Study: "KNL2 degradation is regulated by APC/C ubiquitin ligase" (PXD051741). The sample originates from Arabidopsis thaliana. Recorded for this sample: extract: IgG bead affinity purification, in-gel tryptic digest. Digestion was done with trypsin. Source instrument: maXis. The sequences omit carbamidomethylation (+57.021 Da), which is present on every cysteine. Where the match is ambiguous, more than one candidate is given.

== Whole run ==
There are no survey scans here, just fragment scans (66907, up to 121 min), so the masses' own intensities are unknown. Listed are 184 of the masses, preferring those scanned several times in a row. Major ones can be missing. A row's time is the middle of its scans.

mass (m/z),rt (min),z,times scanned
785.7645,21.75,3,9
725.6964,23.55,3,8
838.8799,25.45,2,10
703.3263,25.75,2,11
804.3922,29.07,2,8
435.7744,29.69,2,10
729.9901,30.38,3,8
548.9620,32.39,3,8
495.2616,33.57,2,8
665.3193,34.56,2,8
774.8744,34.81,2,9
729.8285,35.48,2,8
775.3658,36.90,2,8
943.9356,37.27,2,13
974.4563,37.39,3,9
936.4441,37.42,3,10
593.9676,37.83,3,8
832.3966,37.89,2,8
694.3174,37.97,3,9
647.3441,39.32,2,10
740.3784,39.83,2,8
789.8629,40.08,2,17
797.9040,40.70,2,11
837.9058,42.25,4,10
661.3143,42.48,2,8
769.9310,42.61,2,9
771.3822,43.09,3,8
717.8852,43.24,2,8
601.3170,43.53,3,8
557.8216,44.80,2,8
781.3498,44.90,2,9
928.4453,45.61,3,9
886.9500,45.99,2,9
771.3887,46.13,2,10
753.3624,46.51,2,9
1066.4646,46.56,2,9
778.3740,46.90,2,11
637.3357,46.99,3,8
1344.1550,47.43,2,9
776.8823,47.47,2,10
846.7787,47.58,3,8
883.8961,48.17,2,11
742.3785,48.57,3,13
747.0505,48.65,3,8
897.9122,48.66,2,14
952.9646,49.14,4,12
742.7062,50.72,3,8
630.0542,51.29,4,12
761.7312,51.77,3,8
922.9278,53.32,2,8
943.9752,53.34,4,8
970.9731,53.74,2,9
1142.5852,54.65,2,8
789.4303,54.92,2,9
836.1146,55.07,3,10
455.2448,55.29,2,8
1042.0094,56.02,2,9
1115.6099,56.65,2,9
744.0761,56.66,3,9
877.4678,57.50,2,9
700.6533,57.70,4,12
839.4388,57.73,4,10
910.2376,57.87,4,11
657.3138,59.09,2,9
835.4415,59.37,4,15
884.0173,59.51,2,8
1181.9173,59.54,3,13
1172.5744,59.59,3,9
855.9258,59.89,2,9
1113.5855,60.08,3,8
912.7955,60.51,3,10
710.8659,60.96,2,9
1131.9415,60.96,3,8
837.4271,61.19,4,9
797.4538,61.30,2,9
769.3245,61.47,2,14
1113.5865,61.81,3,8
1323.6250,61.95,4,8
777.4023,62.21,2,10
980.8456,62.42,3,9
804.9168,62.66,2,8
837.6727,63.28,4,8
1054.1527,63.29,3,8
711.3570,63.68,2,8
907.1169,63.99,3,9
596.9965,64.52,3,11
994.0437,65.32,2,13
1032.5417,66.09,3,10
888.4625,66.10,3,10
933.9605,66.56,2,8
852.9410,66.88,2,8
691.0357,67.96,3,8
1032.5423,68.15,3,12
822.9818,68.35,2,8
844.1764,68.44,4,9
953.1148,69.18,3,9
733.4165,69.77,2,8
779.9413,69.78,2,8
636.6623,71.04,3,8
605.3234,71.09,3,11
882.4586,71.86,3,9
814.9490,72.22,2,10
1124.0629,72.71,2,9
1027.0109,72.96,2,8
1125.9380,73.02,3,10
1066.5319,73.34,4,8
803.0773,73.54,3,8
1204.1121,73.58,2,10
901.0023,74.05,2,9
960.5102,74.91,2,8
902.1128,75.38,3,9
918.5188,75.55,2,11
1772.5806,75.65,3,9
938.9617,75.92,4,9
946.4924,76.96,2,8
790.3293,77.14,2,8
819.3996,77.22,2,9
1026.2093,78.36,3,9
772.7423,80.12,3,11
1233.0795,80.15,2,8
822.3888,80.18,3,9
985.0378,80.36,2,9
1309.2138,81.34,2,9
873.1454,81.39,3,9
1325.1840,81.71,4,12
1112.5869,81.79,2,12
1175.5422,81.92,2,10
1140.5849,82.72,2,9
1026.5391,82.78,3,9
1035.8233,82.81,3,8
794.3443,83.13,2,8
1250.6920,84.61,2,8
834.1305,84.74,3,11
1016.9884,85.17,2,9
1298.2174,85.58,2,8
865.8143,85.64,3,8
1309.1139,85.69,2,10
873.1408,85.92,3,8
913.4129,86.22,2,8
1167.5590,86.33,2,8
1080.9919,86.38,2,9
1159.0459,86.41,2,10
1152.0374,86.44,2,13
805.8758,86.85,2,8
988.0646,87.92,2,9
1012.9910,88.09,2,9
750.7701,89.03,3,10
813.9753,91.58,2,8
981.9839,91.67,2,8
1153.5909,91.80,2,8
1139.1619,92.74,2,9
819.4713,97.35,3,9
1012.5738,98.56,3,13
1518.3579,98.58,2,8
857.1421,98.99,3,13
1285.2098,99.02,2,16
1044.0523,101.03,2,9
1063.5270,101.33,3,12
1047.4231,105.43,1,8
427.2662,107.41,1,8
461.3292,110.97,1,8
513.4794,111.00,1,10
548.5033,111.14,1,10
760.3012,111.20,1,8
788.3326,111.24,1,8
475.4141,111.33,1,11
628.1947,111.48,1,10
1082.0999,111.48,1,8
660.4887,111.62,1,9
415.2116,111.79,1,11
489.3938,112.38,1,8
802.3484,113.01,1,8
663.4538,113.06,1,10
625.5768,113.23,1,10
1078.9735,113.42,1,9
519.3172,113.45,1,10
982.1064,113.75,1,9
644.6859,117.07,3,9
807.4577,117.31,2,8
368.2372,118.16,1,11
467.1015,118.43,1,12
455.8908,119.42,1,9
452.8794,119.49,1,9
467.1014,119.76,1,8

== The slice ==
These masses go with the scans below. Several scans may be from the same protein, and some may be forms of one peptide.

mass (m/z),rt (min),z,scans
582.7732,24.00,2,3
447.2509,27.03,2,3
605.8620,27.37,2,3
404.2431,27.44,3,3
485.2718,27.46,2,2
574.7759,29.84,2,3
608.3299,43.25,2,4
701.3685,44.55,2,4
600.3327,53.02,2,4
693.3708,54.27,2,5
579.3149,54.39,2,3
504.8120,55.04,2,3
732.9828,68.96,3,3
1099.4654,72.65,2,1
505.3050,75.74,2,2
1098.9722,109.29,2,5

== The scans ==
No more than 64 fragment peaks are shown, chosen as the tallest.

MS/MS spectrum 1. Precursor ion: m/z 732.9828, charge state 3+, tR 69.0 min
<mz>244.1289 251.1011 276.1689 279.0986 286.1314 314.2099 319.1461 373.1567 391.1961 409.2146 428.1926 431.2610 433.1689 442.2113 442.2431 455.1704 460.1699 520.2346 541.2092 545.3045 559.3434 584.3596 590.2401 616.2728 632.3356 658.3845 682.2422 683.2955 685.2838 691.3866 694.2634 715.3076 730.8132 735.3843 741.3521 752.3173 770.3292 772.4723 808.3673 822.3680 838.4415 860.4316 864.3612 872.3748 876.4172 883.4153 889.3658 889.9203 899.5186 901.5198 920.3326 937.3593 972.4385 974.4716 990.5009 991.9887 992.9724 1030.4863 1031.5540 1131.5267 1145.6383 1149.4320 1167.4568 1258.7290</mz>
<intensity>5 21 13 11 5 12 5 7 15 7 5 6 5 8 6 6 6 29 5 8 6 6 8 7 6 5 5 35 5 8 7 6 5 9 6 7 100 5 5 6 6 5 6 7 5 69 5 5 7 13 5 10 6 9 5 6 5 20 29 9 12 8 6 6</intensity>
Marked peaks: 251.1011 [a2], 276.1689 [y2], 279.0986 [b2], 391.1961 [y3], 433.1689 [b4-H2O], 442.2113 [y7^2+], 520.2346 [y4], 683.2955 [y5], 694.2634 [b6], 715.3076 [y11-NH3^2+], 752.3173 [y6-H2O], 770.3292 [y6], 883.4153 [y7], 920.3326 [b8-NH3], 937.3593 [b8], 1030.4863 [y8], 1131.5267 [y9], 1149.4320 [b10-H2O], 1167.4568 [b10]
Suggested sequence: DYTANEGWETFLSYEDTR
Assignment confidence: 99%
Protein: Elongator complex protein 3 (HAG3, Q93ZR1)

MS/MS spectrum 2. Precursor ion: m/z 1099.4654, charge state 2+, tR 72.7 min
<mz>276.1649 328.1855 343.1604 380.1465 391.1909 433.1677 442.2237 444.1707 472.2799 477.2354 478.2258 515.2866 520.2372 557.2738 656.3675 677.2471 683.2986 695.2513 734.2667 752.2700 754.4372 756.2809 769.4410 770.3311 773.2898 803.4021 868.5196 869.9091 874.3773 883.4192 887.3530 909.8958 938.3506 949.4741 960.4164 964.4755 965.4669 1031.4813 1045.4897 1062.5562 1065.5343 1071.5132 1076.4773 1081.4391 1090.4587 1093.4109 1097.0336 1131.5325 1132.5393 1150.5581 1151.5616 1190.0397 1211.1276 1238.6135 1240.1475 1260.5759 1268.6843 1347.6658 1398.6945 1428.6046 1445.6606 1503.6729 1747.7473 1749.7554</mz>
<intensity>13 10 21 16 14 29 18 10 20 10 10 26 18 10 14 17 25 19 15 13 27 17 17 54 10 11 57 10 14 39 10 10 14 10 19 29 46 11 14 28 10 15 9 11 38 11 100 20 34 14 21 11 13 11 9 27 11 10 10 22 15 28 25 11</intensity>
Against scan 1, this peptide measures about 0.99 Da heavier. Recurring here: scan 1's y2, y3, y4, y5, y6, y7 and y9. Moved by the same mass: scan 1's b6 to 695.2513, b8 to 938.3506.
Marked peaks: 276.1649 [y2], 380.1465 [b3], 391.1909 [y3], 433.1677 [b4-H2O], 520.2372 [y4], 677.2471 [b6-H2O], 683.2986 [y5], 695.2513 [b6], 734.2667 [b7-H2O], 752.2700 [b7], 770.3311 [y6], 874.3773 [y14^2+], 883.4192 [y7], 909.8958 [y15^2+], 938.3506 [b8], 960.4164 [y16^2+], 1090.4587 [parent-H2O^2+], 1131.5325 [y9], 1260.5759 [y10], 1428.6046 [b12], 1503.6729 [y12], 1747.7473 [y14]
Suggested sequence: DYTAN[Deamidated]EGWETFLSYEDTR
Assignment confidence: 98%
Protein: Elongator complex protein 3 (HAG3, Q93ZR1)

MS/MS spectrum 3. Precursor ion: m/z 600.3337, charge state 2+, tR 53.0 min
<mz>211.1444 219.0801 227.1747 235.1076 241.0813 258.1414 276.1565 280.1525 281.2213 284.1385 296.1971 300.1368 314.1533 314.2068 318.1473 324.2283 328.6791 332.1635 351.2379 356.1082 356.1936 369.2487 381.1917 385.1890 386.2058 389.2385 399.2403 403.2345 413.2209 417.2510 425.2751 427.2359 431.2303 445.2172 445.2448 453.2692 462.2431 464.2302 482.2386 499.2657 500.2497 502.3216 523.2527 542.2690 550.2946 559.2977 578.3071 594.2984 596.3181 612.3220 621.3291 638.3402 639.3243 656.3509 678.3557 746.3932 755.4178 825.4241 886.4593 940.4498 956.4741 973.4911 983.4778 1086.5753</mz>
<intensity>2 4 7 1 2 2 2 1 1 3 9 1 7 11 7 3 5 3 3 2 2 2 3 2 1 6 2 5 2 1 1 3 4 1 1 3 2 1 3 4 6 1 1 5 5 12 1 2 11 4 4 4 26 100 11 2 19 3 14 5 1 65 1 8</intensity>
Marked peaks: 219.0801 [internal SM], 227.1747 [b2], 284.1385 [internal PW], 296.1971 [b3-H2O], 300.1368 [internal SMV-H2O], 314.1533 [internal LSM-H2O], 314.2068 [b3], 318.1473 [internal SMV], 328.6791 [y5^2+], 332.1635 [internal LSM], 381.1917 [internal PPW], 385.1890 [internal PWT], 417.2510 [a4], 427.2359 [b4-H2O], 431.2303 [internal LSMV], 445.2172 [y3-NH3], 445.2448 [b4], 462.2431 [y3], 482.2386 [internal PPWT], 542.2690 [y4-NH3], 559.2977 [y4], 638.3402 [y5-H2O], 639.3243 [y5-NH3], 656.3509 [y5], 755.4178 [y6], 886.4593 [y7], 973.4911 [y8], 1086.5753 [y9]
Suggested sequence: ILSMVPPWTR
Assignment confidence: 99%
Protein: Elongator complex protein 3 (HAG3, Q93ZR1)

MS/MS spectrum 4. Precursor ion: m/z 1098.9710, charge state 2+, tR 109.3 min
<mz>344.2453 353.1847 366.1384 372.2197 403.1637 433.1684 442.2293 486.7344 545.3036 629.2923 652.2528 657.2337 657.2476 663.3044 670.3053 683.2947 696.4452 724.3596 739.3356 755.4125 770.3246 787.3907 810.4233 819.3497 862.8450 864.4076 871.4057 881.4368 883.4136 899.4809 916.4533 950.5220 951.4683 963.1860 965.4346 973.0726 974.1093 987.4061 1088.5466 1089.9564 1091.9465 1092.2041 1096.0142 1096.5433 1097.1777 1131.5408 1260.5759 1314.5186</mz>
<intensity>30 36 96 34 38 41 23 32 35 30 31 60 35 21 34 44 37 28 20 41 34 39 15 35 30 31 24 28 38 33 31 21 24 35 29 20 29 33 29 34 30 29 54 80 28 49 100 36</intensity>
Same neutral mass as scan 1, in a different charge state, but 40 min later. Recurring here: scan 1's y5, y6, y7 and y9.
Marked peaks: 433.1684 [b4-H2O], 683.2947 [y5], 770.3246 [y6], 883.4136 [y7], 1089.9564 [parent-H2O^2+], 1131.5408 [y9], 1260.5759 [y10], 1314.5186 [b11]
Suggested sequence: DYTANEGWETFLSYEDTR
Assignment confidence: 90%
Protein: Elongator complex protein 3 (HAG3, Q93ZR1)

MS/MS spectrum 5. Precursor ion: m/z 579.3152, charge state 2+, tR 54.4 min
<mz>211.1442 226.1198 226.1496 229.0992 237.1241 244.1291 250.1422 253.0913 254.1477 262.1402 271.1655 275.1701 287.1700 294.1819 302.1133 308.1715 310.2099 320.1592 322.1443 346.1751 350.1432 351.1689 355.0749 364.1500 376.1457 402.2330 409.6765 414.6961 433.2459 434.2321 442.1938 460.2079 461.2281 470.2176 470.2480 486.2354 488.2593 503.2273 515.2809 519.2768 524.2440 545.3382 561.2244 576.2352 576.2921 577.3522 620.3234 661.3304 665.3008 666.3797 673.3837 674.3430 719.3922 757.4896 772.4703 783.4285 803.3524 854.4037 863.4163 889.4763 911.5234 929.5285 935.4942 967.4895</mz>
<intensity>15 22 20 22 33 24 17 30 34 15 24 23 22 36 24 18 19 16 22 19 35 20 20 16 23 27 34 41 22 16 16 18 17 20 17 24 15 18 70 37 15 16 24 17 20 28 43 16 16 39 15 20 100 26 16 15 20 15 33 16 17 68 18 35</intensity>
Marked peaks: 229.0992 [b2], 519.2768 [y5], 620.3234 [y6], 719.3922 [y7], 911.5234 [y9-H2O], 929.5285 [y9]
Suggested sequence: PMPLVTSGVEK
Assignment confidence: 75%
Protein: Elongator complex protein 3 (HAG3, Q93ZR1), if the peptide is right

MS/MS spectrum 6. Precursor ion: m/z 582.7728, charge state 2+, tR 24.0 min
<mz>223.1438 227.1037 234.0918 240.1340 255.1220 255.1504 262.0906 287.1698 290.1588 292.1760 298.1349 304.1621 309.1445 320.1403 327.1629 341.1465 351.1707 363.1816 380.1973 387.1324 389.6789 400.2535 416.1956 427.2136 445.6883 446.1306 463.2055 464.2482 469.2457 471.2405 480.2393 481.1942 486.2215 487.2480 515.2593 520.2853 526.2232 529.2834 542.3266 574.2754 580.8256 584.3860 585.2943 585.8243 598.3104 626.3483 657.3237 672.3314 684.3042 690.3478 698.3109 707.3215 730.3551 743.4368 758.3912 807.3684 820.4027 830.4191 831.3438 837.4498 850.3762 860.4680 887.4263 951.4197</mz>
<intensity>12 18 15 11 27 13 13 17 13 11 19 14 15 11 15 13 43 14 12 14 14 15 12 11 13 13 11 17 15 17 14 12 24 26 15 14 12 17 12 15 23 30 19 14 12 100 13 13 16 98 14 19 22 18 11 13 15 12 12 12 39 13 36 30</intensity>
Marked peaks: 287.1698 [a3], 298.1349 [b3-NH3], 351.1707 [y3], 387.1324 [internal CPE], 400.2535 [y4-CH4SO], 464.2482 [y4], 626.3483 [y6-CH4SO], 672.3314 [y6-H2O], 690.3478 [y6], 850.3762 [y7], 887.4263 [y8-CH4SO], 951.4197 [y8]
Suggested sequence: NVTCPELM[Oxidation]GK
Assignment confidence: 99%
Protein: Elongator complex protein 3 (HAG3, Q93ZR1)

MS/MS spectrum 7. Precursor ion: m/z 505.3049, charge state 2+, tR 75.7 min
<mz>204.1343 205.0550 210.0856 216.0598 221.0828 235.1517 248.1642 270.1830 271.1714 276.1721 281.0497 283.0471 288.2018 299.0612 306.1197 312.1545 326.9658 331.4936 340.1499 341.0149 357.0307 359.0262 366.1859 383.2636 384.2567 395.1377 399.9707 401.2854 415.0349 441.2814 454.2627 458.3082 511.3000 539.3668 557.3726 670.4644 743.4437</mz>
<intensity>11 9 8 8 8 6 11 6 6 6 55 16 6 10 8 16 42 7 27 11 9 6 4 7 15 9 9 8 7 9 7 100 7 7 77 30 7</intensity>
Marked peaks: 270.1830 [internal LVG], 288.2018 [y2], 312.1545 [a3], 340.1499 [b3], 383.2636 [internal ILVG], 384.2567 [y3-NH3], 401.2854 [y3], 441.2814 [y4-NH3], 458.3082 [y4], 557.3726 [y5], 670.4644 [y6]
Suggested sequence: [Gln->pyro-Glu]-QDILVGLLR
Assignment confidence: 99%
Protein: Elongator complex protein 3 (HAG3, Q93ZR1)

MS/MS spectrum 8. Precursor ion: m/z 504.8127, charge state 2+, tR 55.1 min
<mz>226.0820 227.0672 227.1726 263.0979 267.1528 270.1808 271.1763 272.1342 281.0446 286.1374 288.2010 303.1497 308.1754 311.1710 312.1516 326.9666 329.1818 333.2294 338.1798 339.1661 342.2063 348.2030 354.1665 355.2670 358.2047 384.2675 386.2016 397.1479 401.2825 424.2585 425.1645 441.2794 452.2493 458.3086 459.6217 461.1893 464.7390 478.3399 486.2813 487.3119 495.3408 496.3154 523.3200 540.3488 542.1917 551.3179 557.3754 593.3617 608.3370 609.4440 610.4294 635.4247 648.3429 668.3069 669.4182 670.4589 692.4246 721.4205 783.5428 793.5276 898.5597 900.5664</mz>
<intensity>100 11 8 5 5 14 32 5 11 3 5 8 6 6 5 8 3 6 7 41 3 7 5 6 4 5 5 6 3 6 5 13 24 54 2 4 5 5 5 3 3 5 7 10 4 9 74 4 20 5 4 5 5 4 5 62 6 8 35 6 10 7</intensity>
Compared with scan 7, this peptide measures about 0.98 Da lighter. The peaks in common include scan 7's y2, y3, y4, y5 and y6. Moved by the same mass: that scan's b3 to 339.1661.
Marked peaks: 226.0820 [b2], 227.1726 [internal IL], 270.1808 [internal LVG], 271.1763 [y2-NH3], 288.2010 [y2], 311.1710 [a3], 339.1661 [b3], 401.2825 [y3], 441.2794 [y4-NH3], 452.2493 [b4], 458.3086 [y4], 523.3200 [a5], 540.3488 [y5-NH3], 551.3179 [b5], 557.3754 [y5], 608.3370 [b6], 670.4589 [y6], 721.4205 [b7], 783.5428 [y7]
Suggested sequence: QD[Dehydrated]ILVGLLR
Assignment confidence: 80%
Protein: Elongator complex protein 3 (HAG3, Q93ZR1), if the peptide is right

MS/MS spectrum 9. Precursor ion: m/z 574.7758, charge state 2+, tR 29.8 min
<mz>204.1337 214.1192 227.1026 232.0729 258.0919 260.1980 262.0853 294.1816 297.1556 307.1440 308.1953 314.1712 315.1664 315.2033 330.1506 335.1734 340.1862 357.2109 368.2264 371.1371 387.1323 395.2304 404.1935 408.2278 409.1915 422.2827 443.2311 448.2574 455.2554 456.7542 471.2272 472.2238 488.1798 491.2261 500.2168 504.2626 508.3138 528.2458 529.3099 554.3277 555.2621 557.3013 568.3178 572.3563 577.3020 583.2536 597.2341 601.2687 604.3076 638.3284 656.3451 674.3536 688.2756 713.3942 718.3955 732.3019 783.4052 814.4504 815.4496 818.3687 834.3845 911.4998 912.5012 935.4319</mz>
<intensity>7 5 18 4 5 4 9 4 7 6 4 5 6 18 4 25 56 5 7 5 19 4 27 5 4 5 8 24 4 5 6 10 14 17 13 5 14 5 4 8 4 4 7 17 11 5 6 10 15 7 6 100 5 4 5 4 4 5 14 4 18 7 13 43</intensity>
Compared with scan 6, this peptide measures about 15.99 Da lighter. Moved by the same mass: that scan's y3 to 335.1734, y4 to 448.2574, y6 to 674.3536, y7 to 834.3845, y8 to 935.4319.
Marked peaks: 204.1337 [y2], 214.1192 [b2], 297.1556 [b3-H2O], 315.1664 [b3], 335.1734 [y3], 340.1862 [internal PEL], 387.1323 [internal CPE], 448.2574 [y4], 471.2272 [internal PELM], 488.1798 [internal TCPE], 500.2168 [internal CPEL], 528.2458 [internal PELMG], 577.3020 [y5], 656.3451 [y6-H2O], 674.3536 [y6], 834.3845 [y7], 935.4319 [y8]
Suggested sequence: NVTCPELMGK
Assignment confidence: 99%
Protein: Elongator complex protein 3 (HAG3, Q93ZR1)

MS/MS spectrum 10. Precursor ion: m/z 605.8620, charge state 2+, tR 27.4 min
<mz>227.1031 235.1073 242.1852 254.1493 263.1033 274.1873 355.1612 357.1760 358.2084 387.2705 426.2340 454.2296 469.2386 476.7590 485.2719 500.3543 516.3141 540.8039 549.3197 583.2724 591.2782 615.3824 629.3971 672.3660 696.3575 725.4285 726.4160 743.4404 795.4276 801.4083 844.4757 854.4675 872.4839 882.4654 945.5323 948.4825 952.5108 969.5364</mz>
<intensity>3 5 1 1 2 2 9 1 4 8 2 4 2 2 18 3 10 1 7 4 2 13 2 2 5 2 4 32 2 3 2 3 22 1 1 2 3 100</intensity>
Marked peaks: 227.1031 [internal PE], 242.1852 [b2], 274.1873 [y2], 355.1612 [internal PEQ], 357.1760 [internal EQV], 387.2705 [y3], 454.2296 [internal PEQV], 476.7590 [y8-NH3^2+], 485.2719 [y8^2+], 516.3141 [y4], 540.8039 [y9-NH3^2+], 549.3197 [y9^2+], 583.2724 [internal PEQVE], 615.3824 [y5], 696.3575 [internal PEQVEL], 725.4285 [y6-H2O], 726.4160 [y6-NH3], 743.4404 [y6], 854.4675 [y7-H2O], 872.4839 [y7], 952.5108 [y8-NH3], 969.5364 [y8]
Suggested sequence: IKPEQVELVR
Assignment confidence: 99%
Protein: Elongator complex protein 3 (HAG3, Q93ZR1)

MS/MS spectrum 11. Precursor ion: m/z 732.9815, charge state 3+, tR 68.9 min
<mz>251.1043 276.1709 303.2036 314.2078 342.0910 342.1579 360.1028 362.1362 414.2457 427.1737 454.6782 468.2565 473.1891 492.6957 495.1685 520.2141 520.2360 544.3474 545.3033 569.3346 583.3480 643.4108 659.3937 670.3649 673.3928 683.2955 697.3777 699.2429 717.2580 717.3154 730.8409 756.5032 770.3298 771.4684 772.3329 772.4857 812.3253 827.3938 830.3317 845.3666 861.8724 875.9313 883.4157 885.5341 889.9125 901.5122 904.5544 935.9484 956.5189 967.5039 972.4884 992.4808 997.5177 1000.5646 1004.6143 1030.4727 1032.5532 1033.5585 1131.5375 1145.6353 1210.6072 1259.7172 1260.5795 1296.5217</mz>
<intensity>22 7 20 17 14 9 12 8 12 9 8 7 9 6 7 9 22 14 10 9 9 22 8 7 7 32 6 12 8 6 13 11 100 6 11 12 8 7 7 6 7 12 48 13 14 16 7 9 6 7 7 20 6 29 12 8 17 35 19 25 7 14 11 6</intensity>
The same precursor as scan 1 and at about the same time. The peaks in common include scan 1's y2, y4, y5, y6, y7, y8 and y9.
Marked peaks: 251.1043 [a2], 276.1709 [y2], 342.1579 [y5^2+], 362.1362 [b3-H2O], 495.1685 [internal SYED], 520.2360 [y4], 683.2955 [y5], 770.3298 [y6], 883.4157 [y7], 1030.4727 [y8], 1131.5375 [y9], 1260.5795 [y10], 1296.5217 [b11-H2O]
Suggested sequence: DYTANEGWETFLSYEDTR
Assignment confidence: 90%
Protein: Elongator complex protein 3 (HAG3, Q93ZR1)

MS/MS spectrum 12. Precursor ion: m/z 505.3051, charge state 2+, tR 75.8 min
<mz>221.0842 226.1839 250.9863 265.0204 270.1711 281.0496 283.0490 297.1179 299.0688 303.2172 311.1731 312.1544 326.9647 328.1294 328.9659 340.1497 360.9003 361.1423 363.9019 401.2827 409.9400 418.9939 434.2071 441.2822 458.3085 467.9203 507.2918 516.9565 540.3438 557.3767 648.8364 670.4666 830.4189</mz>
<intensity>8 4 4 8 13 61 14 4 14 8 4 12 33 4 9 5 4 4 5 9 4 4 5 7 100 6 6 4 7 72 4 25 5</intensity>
Same precursor as scan 7 and at about the same time. The peaks in common include that scan's b3, y3, y4, y5 and y6.
Marked peaks: 312.1544 [a3], 340.1497 [b3], 401.2827 [y3], 441.2822 [y4-NH3], 458.3085 [y4], 557.3767 [y5], 670.4666 [y6]
Suggested sequence: [Gln->pyro-Glu]-QDILVGLLR
Assignment confidence: 99%
Protein: Elongator complex protein 3 (HAG3, Q93ZR1)

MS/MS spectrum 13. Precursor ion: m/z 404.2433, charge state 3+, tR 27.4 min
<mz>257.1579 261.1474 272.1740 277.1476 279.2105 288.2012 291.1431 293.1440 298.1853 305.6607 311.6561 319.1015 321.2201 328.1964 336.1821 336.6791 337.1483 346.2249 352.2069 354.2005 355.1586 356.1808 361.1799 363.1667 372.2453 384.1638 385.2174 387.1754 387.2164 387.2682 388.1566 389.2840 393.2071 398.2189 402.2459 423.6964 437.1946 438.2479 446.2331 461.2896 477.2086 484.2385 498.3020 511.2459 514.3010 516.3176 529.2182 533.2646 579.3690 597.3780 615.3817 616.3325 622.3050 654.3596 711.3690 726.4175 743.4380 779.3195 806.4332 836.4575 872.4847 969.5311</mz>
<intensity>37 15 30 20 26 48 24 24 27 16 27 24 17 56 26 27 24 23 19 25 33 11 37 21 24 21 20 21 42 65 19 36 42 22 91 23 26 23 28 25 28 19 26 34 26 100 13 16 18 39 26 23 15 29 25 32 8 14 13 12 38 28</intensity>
Same neutral mass as scan 10, in a different charge state and at about the same time. Recurring here: scan 10's y3, y4, y5, y6, y7 and y8.
Marked peaks: 257.1579 [y2-NH3], 337.1483 [internal PEQ-H2O], 355.1586 [internal PEQ], 387.2682 [y3], 498.3020 [y4-H2O], 516.3176 [y4], 597.3780 [y5-H2O], 615.3817 [y5], 726.4175 [y6-NH3], 743.4380 [y6], 806.4332 [b7-H2O], 872.4847 [y7], 969.5311 [y8]
Suggested sequence: IKPEQVELVR
Assignment confidence: 99%
Protein: Elongator complex protein 3 (HAG3, Q93ZR1)

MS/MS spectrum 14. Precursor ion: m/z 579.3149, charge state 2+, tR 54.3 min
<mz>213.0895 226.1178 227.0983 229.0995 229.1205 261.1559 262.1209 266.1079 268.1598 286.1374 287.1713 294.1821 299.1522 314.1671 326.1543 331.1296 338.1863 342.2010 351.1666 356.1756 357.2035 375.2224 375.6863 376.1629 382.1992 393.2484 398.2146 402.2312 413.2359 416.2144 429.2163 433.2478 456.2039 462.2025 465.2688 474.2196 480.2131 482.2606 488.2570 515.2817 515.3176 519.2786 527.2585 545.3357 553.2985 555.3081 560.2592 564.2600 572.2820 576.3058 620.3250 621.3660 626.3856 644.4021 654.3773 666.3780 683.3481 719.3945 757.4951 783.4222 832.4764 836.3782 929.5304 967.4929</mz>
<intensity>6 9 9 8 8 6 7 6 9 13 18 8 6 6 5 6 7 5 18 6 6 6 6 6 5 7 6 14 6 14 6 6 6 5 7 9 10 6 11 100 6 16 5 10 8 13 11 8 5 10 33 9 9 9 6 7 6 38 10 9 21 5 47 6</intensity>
Marked peaks: 229.0995 [b2], 286.1374 [internal GVE], 326.1543 [b3], 375.2224 [y3], 465.2688 [y9^2+], 519.2786 [y5], 620.3250 [y6], 719.3945 [y7], 832.4764 [y8], 929.5304 [y9]
Suggested sequence: PMPLVTSGVEK
Assignment confidence: 99%
Protein: Elongator complex protein 3 (HAG3, Q93ZR1)

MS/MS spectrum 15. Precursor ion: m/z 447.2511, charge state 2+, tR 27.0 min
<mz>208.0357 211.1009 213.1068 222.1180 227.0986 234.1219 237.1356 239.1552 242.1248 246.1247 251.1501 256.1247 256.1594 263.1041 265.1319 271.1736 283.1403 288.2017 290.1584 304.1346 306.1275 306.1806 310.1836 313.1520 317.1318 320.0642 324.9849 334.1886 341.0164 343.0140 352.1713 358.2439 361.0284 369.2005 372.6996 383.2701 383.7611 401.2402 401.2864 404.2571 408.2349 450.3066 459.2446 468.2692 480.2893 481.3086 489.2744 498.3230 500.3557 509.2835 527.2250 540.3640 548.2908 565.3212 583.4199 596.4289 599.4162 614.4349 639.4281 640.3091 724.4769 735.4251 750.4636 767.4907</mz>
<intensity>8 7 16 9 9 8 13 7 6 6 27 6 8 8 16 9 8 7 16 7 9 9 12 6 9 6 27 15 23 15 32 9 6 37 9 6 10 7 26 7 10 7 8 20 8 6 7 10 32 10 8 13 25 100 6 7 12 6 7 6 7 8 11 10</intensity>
Marked peaks: 334.1886 [internal PVH], 352.1713 [y3-NH3], 369.2005 [y3], 468.2692 [y4], 548.2908 [y5-NH3], 565.3212 [y5], 735.4251 [y7]
Suggested sequence: GTAVPVHGR
Assignment confidence: 98%
Protein: Elongator complex protein 3 (HAG3, Q93ZR1)

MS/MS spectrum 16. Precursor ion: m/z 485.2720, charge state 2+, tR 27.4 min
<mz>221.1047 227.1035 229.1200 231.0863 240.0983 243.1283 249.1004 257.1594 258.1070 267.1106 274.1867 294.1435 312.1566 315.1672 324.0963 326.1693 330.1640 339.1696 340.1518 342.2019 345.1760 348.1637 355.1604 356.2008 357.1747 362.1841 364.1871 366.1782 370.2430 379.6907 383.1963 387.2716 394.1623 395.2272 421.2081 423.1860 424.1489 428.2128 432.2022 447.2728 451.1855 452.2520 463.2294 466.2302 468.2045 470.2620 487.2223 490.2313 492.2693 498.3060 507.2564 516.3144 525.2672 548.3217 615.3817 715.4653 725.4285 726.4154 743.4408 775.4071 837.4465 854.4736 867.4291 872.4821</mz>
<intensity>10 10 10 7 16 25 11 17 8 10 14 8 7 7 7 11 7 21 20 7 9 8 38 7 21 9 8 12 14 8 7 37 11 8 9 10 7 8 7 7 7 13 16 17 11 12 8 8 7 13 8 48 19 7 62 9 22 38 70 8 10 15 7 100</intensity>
Against scan 13, the neutral mass is about 241.18 Da lighter. Recurring here: scan 13's y3, y4, y5, y6 and y7.
Marked peaks: 227.1035 [b2], 229.1200 [internal VE], 240.0983 [internal EQ-H2O], 257.1594 [y2-NH3], 258.1070 [internal EQ], 274.1867 [y2], 342.2019 [internal VEL], 355.1604 [b3], 357.1747 [internal EQV], 370.2430 [y3-NH3], 387.2716 [y3], 470.2620 [internal QVEL], 498.3060 [y4-H2O], 516.3144 [y4], 615.3817 [y5], 725.4285 [y6-H2O], 726.4154 [y6-NH3], 743.4408 [y6], 854.4736 [y7-H2O], 872.4821 [y7]
Suggested sequence: PEQVELVR
Assignment confidence: 99%
Protein: Elongator complex protein 3 (HAG3, Q93ZR1)

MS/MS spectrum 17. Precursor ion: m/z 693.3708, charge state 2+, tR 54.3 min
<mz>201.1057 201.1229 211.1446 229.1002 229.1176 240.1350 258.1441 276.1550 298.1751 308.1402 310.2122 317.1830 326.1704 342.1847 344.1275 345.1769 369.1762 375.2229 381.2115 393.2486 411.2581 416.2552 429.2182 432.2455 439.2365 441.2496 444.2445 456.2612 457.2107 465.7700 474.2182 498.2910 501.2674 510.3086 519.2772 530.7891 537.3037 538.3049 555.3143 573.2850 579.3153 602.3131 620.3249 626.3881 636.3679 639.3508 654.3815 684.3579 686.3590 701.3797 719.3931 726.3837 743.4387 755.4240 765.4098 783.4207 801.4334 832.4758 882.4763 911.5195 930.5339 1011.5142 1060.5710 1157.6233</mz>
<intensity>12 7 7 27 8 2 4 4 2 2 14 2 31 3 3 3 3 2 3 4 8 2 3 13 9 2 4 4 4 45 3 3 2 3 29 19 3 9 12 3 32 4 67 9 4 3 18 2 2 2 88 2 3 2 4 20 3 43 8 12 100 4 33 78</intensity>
Against scan 14, the neutral mass is about 228.11 Da heavier. Recurring here: that scan's y3, y5, y6, y7 and y8. Moved by the same mass, divided by the ion's charge: scan 14's b2 to 457.2107 (b4 here), y9 to 1157.6233 (y11 here), y9^2+ to 579.3153 (y11^2+ here).
Marked peaks: 201.1057 [internal PM-CO], 201.1229 [a2], 211.1446 [internal IP], 229.1002 [internal PM], 229.1176 [b2], 258.1441 [y2-H2O], 276.1550 [y2], 298.1751 [a3], 310.2122 [internal PLV], 326.1704 [b3], 342.1847 [internal IPM], 345.1769 [internal VTSG], 375.2229 [y3], 411.2581 [internal PLVT], 429.2182 [a4], 432.2455 [y4], 439.2365 [internal IPMP], 441.2496 [internal MPLV], 456.2612 [y9-H2O^2+], 457.2107 [b4], 498.2910 [internal PLVTS], 501.2674 [y5-H2O], 519.2772 [y5], 530.7891 [y10^2+], 538.3049 [internal PMPLV], 555.3143 [internal PLVTSG], 579.3153 [y11^2+], 602.3131 [y6-H2O], 620.3249 [y6], 639.3508 [internal PMPLVT], 701.3797 [y7-H2O], 719.3931 [y7], 832.4758 [y8], 911.5195 [y9-H2O], 1011.5142 [b10], 1060.5710 [y10], 1157.6233 [y11]
Suggested sequence: DIPMPLVTSGVEK
Assignment confidence: 99%
Protein: Elongator complex protein 3 (HAG3, Q93ZR1)

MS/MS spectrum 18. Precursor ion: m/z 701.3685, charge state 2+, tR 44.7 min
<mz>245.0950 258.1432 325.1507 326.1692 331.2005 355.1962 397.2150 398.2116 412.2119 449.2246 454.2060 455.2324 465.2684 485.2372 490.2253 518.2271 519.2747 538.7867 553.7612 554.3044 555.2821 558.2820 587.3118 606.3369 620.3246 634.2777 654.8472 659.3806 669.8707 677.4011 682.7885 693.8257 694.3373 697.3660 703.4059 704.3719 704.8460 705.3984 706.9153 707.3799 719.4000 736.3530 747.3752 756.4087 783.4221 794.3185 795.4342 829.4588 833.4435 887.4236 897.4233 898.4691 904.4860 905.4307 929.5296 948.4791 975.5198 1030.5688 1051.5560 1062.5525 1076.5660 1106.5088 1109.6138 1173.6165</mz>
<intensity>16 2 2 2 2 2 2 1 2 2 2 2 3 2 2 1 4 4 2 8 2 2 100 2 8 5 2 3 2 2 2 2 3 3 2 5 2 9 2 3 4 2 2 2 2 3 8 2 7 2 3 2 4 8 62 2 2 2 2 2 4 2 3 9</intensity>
Relative to scan 17, this peptide measures about 16.00 Da heavier. Shared peaks include that scan's b3, y5, y6 and y7. Shifted by that mass, divided by the ion's charge: that scan's y10 to 1076.5660, y10^2+ to 538.7867, y11 to 1173.6165, y11^2+ to 587.3118.
Marked peaks: 245.0950 [internal PM[Oxidation]], 258.1432 [y2-H2O], 326.1692 [b3], 455.2324 [internal IPM[Oxidation]P], 465.2684 [y9^2+], 519.2747 [y5], 538.7867 [y10^2+], 554.3044 [internal PM[Oxidation]PLV], 587.3118 [y11^2+], 620.3246 [y6], 719.4000 [y7], 929.5296 [y9], 1076.5660 [y10], 1109.6138 [y11-CH4SO], 1173.6165 [y11]
Suggested sequence: DIPM[Oxidation]PLVTSGVEK
Assignment confidence: 99%
Protein: Elongator complex protein 3 (HAG3, Q93ZR1)

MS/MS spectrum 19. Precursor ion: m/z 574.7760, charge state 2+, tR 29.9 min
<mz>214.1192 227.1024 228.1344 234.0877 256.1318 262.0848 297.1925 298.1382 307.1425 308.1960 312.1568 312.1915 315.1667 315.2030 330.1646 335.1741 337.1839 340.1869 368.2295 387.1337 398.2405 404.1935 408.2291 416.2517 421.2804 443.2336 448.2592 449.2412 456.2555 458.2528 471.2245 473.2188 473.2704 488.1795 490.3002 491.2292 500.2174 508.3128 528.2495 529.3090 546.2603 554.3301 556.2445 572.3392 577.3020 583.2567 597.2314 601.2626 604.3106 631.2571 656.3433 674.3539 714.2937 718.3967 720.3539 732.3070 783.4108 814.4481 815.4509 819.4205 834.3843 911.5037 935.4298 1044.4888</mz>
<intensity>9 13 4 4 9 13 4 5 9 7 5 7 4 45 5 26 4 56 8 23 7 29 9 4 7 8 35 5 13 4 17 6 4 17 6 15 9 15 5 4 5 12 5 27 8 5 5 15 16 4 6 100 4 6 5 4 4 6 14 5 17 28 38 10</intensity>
The same precursor as scan 9 and at about the same time. Recurring here: scan 9's b2, b3, y3, y4, y5, y6, y7 and y8.
Marked peaks: 214.1192 [b2], 298.1382 [b3-NH3], 315.1667 [b3], 335.1741 [y3], 340.1869 [internal PEL], 387.1337 [internal CPE], 448.2592 [y4], 471.2245 [internal PELM], 488.1795 [internal TCPE], 500.2174 [internal CPEL], 528.2495 [internal PELMG], 577.3020 [y5], 656.3433 [y6-H2O], 674.3539 [y6], 834.3843 [y7], 935.4298 [y8]
Suggested sequence: NVTCPELMGK
Assignment confidence: 99%
Protein: Elongator complex protein 3 (HAG3, Q93ZR1)

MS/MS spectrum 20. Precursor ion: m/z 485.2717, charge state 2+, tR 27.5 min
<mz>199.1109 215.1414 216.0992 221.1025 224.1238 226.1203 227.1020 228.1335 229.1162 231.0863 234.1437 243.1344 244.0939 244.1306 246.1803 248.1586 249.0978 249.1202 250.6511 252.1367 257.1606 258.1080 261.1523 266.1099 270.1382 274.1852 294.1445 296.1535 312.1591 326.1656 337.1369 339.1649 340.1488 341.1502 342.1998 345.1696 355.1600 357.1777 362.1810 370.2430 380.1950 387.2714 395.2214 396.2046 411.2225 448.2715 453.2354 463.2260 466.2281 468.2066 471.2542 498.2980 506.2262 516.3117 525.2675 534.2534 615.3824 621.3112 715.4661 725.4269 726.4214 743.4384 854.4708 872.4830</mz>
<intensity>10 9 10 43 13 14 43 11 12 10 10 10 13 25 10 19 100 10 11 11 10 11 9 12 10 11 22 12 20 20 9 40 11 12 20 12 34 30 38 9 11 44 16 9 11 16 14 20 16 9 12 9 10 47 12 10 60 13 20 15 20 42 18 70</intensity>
Same precursor as scan 16 and at about the same time. Shared peaks include that scan's b2, b3, y2, y3, y4, y5, y6 and y7.
Marked peaks: 227.1020 [b2], 257.1606 [y2-NH3], 274.1852 [y2], 339.1649 [internal EQV-H2O], 342.1998 [internal VEL], 355.1600 [b3], 357.1777 [internal EQV], 370.2430 [y3-NH3], 387.2714 [y3], 498.2980 [y4-H2O], 516.3117 [y4], 615.3824 [y5], 725.4269 [y6-H2O], 726.4214 [y6-NH3], 743.4384 [y6], 854.4708 [y7-H2O], 872.4830 [y7]
Suggested sequence: PEQVELVR
Assignment confidence: 99%
Protein: Elongator complex protein 3 (HAG3, Q93ZR1)

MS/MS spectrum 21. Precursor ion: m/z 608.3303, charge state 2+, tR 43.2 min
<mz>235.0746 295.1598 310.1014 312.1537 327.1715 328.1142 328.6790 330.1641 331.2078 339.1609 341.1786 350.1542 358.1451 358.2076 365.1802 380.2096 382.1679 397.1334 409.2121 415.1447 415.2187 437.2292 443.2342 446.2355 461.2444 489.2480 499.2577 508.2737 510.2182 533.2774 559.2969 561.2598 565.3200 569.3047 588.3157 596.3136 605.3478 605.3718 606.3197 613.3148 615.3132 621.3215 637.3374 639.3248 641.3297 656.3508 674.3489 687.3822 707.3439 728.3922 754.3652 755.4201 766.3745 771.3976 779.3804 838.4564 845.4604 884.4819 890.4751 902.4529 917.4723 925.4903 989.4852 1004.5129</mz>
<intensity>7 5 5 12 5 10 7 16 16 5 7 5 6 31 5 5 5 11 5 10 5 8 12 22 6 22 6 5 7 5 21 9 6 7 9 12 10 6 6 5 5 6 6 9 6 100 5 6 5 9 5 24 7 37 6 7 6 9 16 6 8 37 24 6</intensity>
Relative to scan 3, the neutral mass is about 15.99 Da heavier. Recurring here: scan 3's y4, y5, y5^2+ and y6. Shifted by that mass: that scan's b4 to 461.2444, y7 to 902.4529, y8 to 989.4852.
Marked peaks: 328.6790 [y5^2+], 443.2342 [b4-H2O], 461.2444 [b4], 559.2969 [y4], 639.3248 [y5-NH3], 656.3508 [y5], 755.4201 [y6], 838.4564 [y7-CH4SO], 902.4529 [y7], 925.4903 [y8-CH4SO], 989.4852 [y8]
Suggested sequence: ILSM[Oxidation]VPPWTR
Assignment confidence: 99%
Protein: Elongator complex protein 3 (HAG3, Q93ZR1)

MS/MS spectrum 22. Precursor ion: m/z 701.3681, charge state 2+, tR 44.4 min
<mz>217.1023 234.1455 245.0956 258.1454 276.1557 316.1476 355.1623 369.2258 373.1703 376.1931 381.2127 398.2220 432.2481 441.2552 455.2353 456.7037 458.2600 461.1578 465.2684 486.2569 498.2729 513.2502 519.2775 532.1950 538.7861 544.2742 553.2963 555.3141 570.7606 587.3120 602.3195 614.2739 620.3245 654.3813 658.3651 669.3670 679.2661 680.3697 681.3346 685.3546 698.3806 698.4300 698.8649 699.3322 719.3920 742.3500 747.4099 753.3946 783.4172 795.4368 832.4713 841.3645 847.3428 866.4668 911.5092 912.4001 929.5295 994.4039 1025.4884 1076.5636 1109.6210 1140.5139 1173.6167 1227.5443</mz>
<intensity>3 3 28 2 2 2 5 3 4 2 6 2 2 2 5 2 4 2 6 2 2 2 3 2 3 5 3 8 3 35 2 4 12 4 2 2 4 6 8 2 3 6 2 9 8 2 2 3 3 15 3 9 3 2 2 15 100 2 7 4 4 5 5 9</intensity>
Same precursor as scan 18 and at about the same time. Shared peaks include that scan's y6, y7, y9, y9^2+, y10, y10^2+, y11 and y11^2+.
Marked peaks: 217.1023 [internal PM[Oxidation]-CO], 245.0956 [internal PM[Oxidation]], 258.1454 [y2-H2O], 276.1557 [y2], 373.1703 [internal SGVE], 432.2481 [y4], 455.2353 [internal IPM[Oxidation]P], 465.2684 [y9^2+], 519.2775 [y5], 538.7861 [y10^2+], 555.3141 [y11-CH4SO^2+], 587.3120 [y11^2+], 602.3195 [y6-H2O], 620.3245 [y6], 669.3670 [parent-CH4SO^2+], 719.3920 [y7], 832.4713 [y8], 929.5295 [y9], 1076.5636 [y10], 1109.6210 [y11-CH4SO], 1173.6167 [y11]
Suggested sequence: DIPM[Oxidation]PLVTSGVEK
Assignment confidence: 99%
Protein: Elongator complex protein 3 (HAG3, Q93ZR1)

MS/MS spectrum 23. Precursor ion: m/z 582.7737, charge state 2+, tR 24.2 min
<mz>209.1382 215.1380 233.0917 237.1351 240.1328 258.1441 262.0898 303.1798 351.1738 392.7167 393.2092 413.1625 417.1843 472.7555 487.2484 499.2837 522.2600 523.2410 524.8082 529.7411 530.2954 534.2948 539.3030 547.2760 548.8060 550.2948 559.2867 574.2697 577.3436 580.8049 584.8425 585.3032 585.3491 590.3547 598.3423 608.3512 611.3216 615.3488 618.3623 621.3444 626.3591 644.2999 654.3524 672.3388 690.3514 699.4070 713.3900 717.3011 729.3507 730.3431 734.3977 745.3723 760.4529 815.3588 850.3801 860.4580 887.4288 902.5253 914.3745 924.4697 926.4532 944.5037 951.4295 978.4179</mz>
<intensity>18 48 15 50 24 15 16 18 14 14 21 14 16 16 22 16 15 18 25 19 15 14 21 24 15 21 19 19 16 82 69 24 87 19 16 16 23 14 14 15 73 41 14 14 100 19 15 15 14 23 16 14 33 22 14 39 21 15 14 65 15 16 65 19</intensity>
The same precursor as scan 6 and at about the same time. The peaks in common include that scan's y3, y6, y7 and y8.
Marked peaks: 351.1738 [y3], 417.1843 [y7-NH3^2+], 574.2697 [parent-NH3^2+], 672.3388 [y6-H2O], 690.3514 [y6], 850.3801 [y7], 887.4288 [y8-CH4SO], 951.4295 [y8]
Suggested sequence: NVTCPELM[Oxidation]GK
Assignment confidence: 90%
Protein: Elongator complex protein 3 (HAG3, Q93ZR1)

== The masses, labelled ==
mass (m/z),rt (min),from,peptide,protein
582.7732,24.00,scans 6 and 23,NVTCPELM[Oxidation]GK,HAG3
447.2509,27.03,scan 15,GTAVPVHGR,HAG3
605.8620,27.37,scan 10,IKPEQVELVR,HAG3
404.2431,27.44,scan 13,IKPEQVELVR,HAG3
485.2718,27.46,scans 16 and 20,PEQVELVR,HAG3
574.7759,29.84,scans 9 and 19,NVTCPELMGK,HAG3
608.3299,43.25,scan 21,ILSM[Oxidation]VPPWTR,HAG3
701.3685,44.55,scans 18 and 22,DIPM[Oxidation]PLVTSGVEK,HAG3
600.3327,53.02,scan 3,ILSMVPPWTR,HAG3
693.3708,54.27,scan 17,DIPMPLVTSGVEK,HAG3
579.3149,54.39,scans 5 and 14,PMPLVTSGVEK,HAG3
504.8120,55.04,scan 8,QD[Dehydrated]ILVGLLR (uncertain),"HAG3, if the peptide is right"
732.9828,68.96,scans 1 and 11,DYTANEGWETFLSYEDTR,HAG3
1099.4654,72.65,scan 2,DYTAN[Deamidated]EGWETFLSYEDTR,HAG3
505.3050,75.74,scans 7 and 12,[Gln->pyro-Glu]-QDILVGLLR,HAG3
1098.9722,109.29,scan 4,DYTANEGWETFLSYEDTR,HAG3

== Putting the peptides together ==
- Scans 1, 2, 3, 4, 6, 7, 9, 10, 11, 12, 13, 14, 15, 16, 17, 18, 19, 20, 21, 22 and 23: 9 peptides of Elongator complex protein 3 (HAG3, Q93ZR1). These scans cover residues 370-379, 386-398, 433-442, 444-470, 477-486 and 497-505 of its 565 residues. Scans 5 and 8 may belong here too.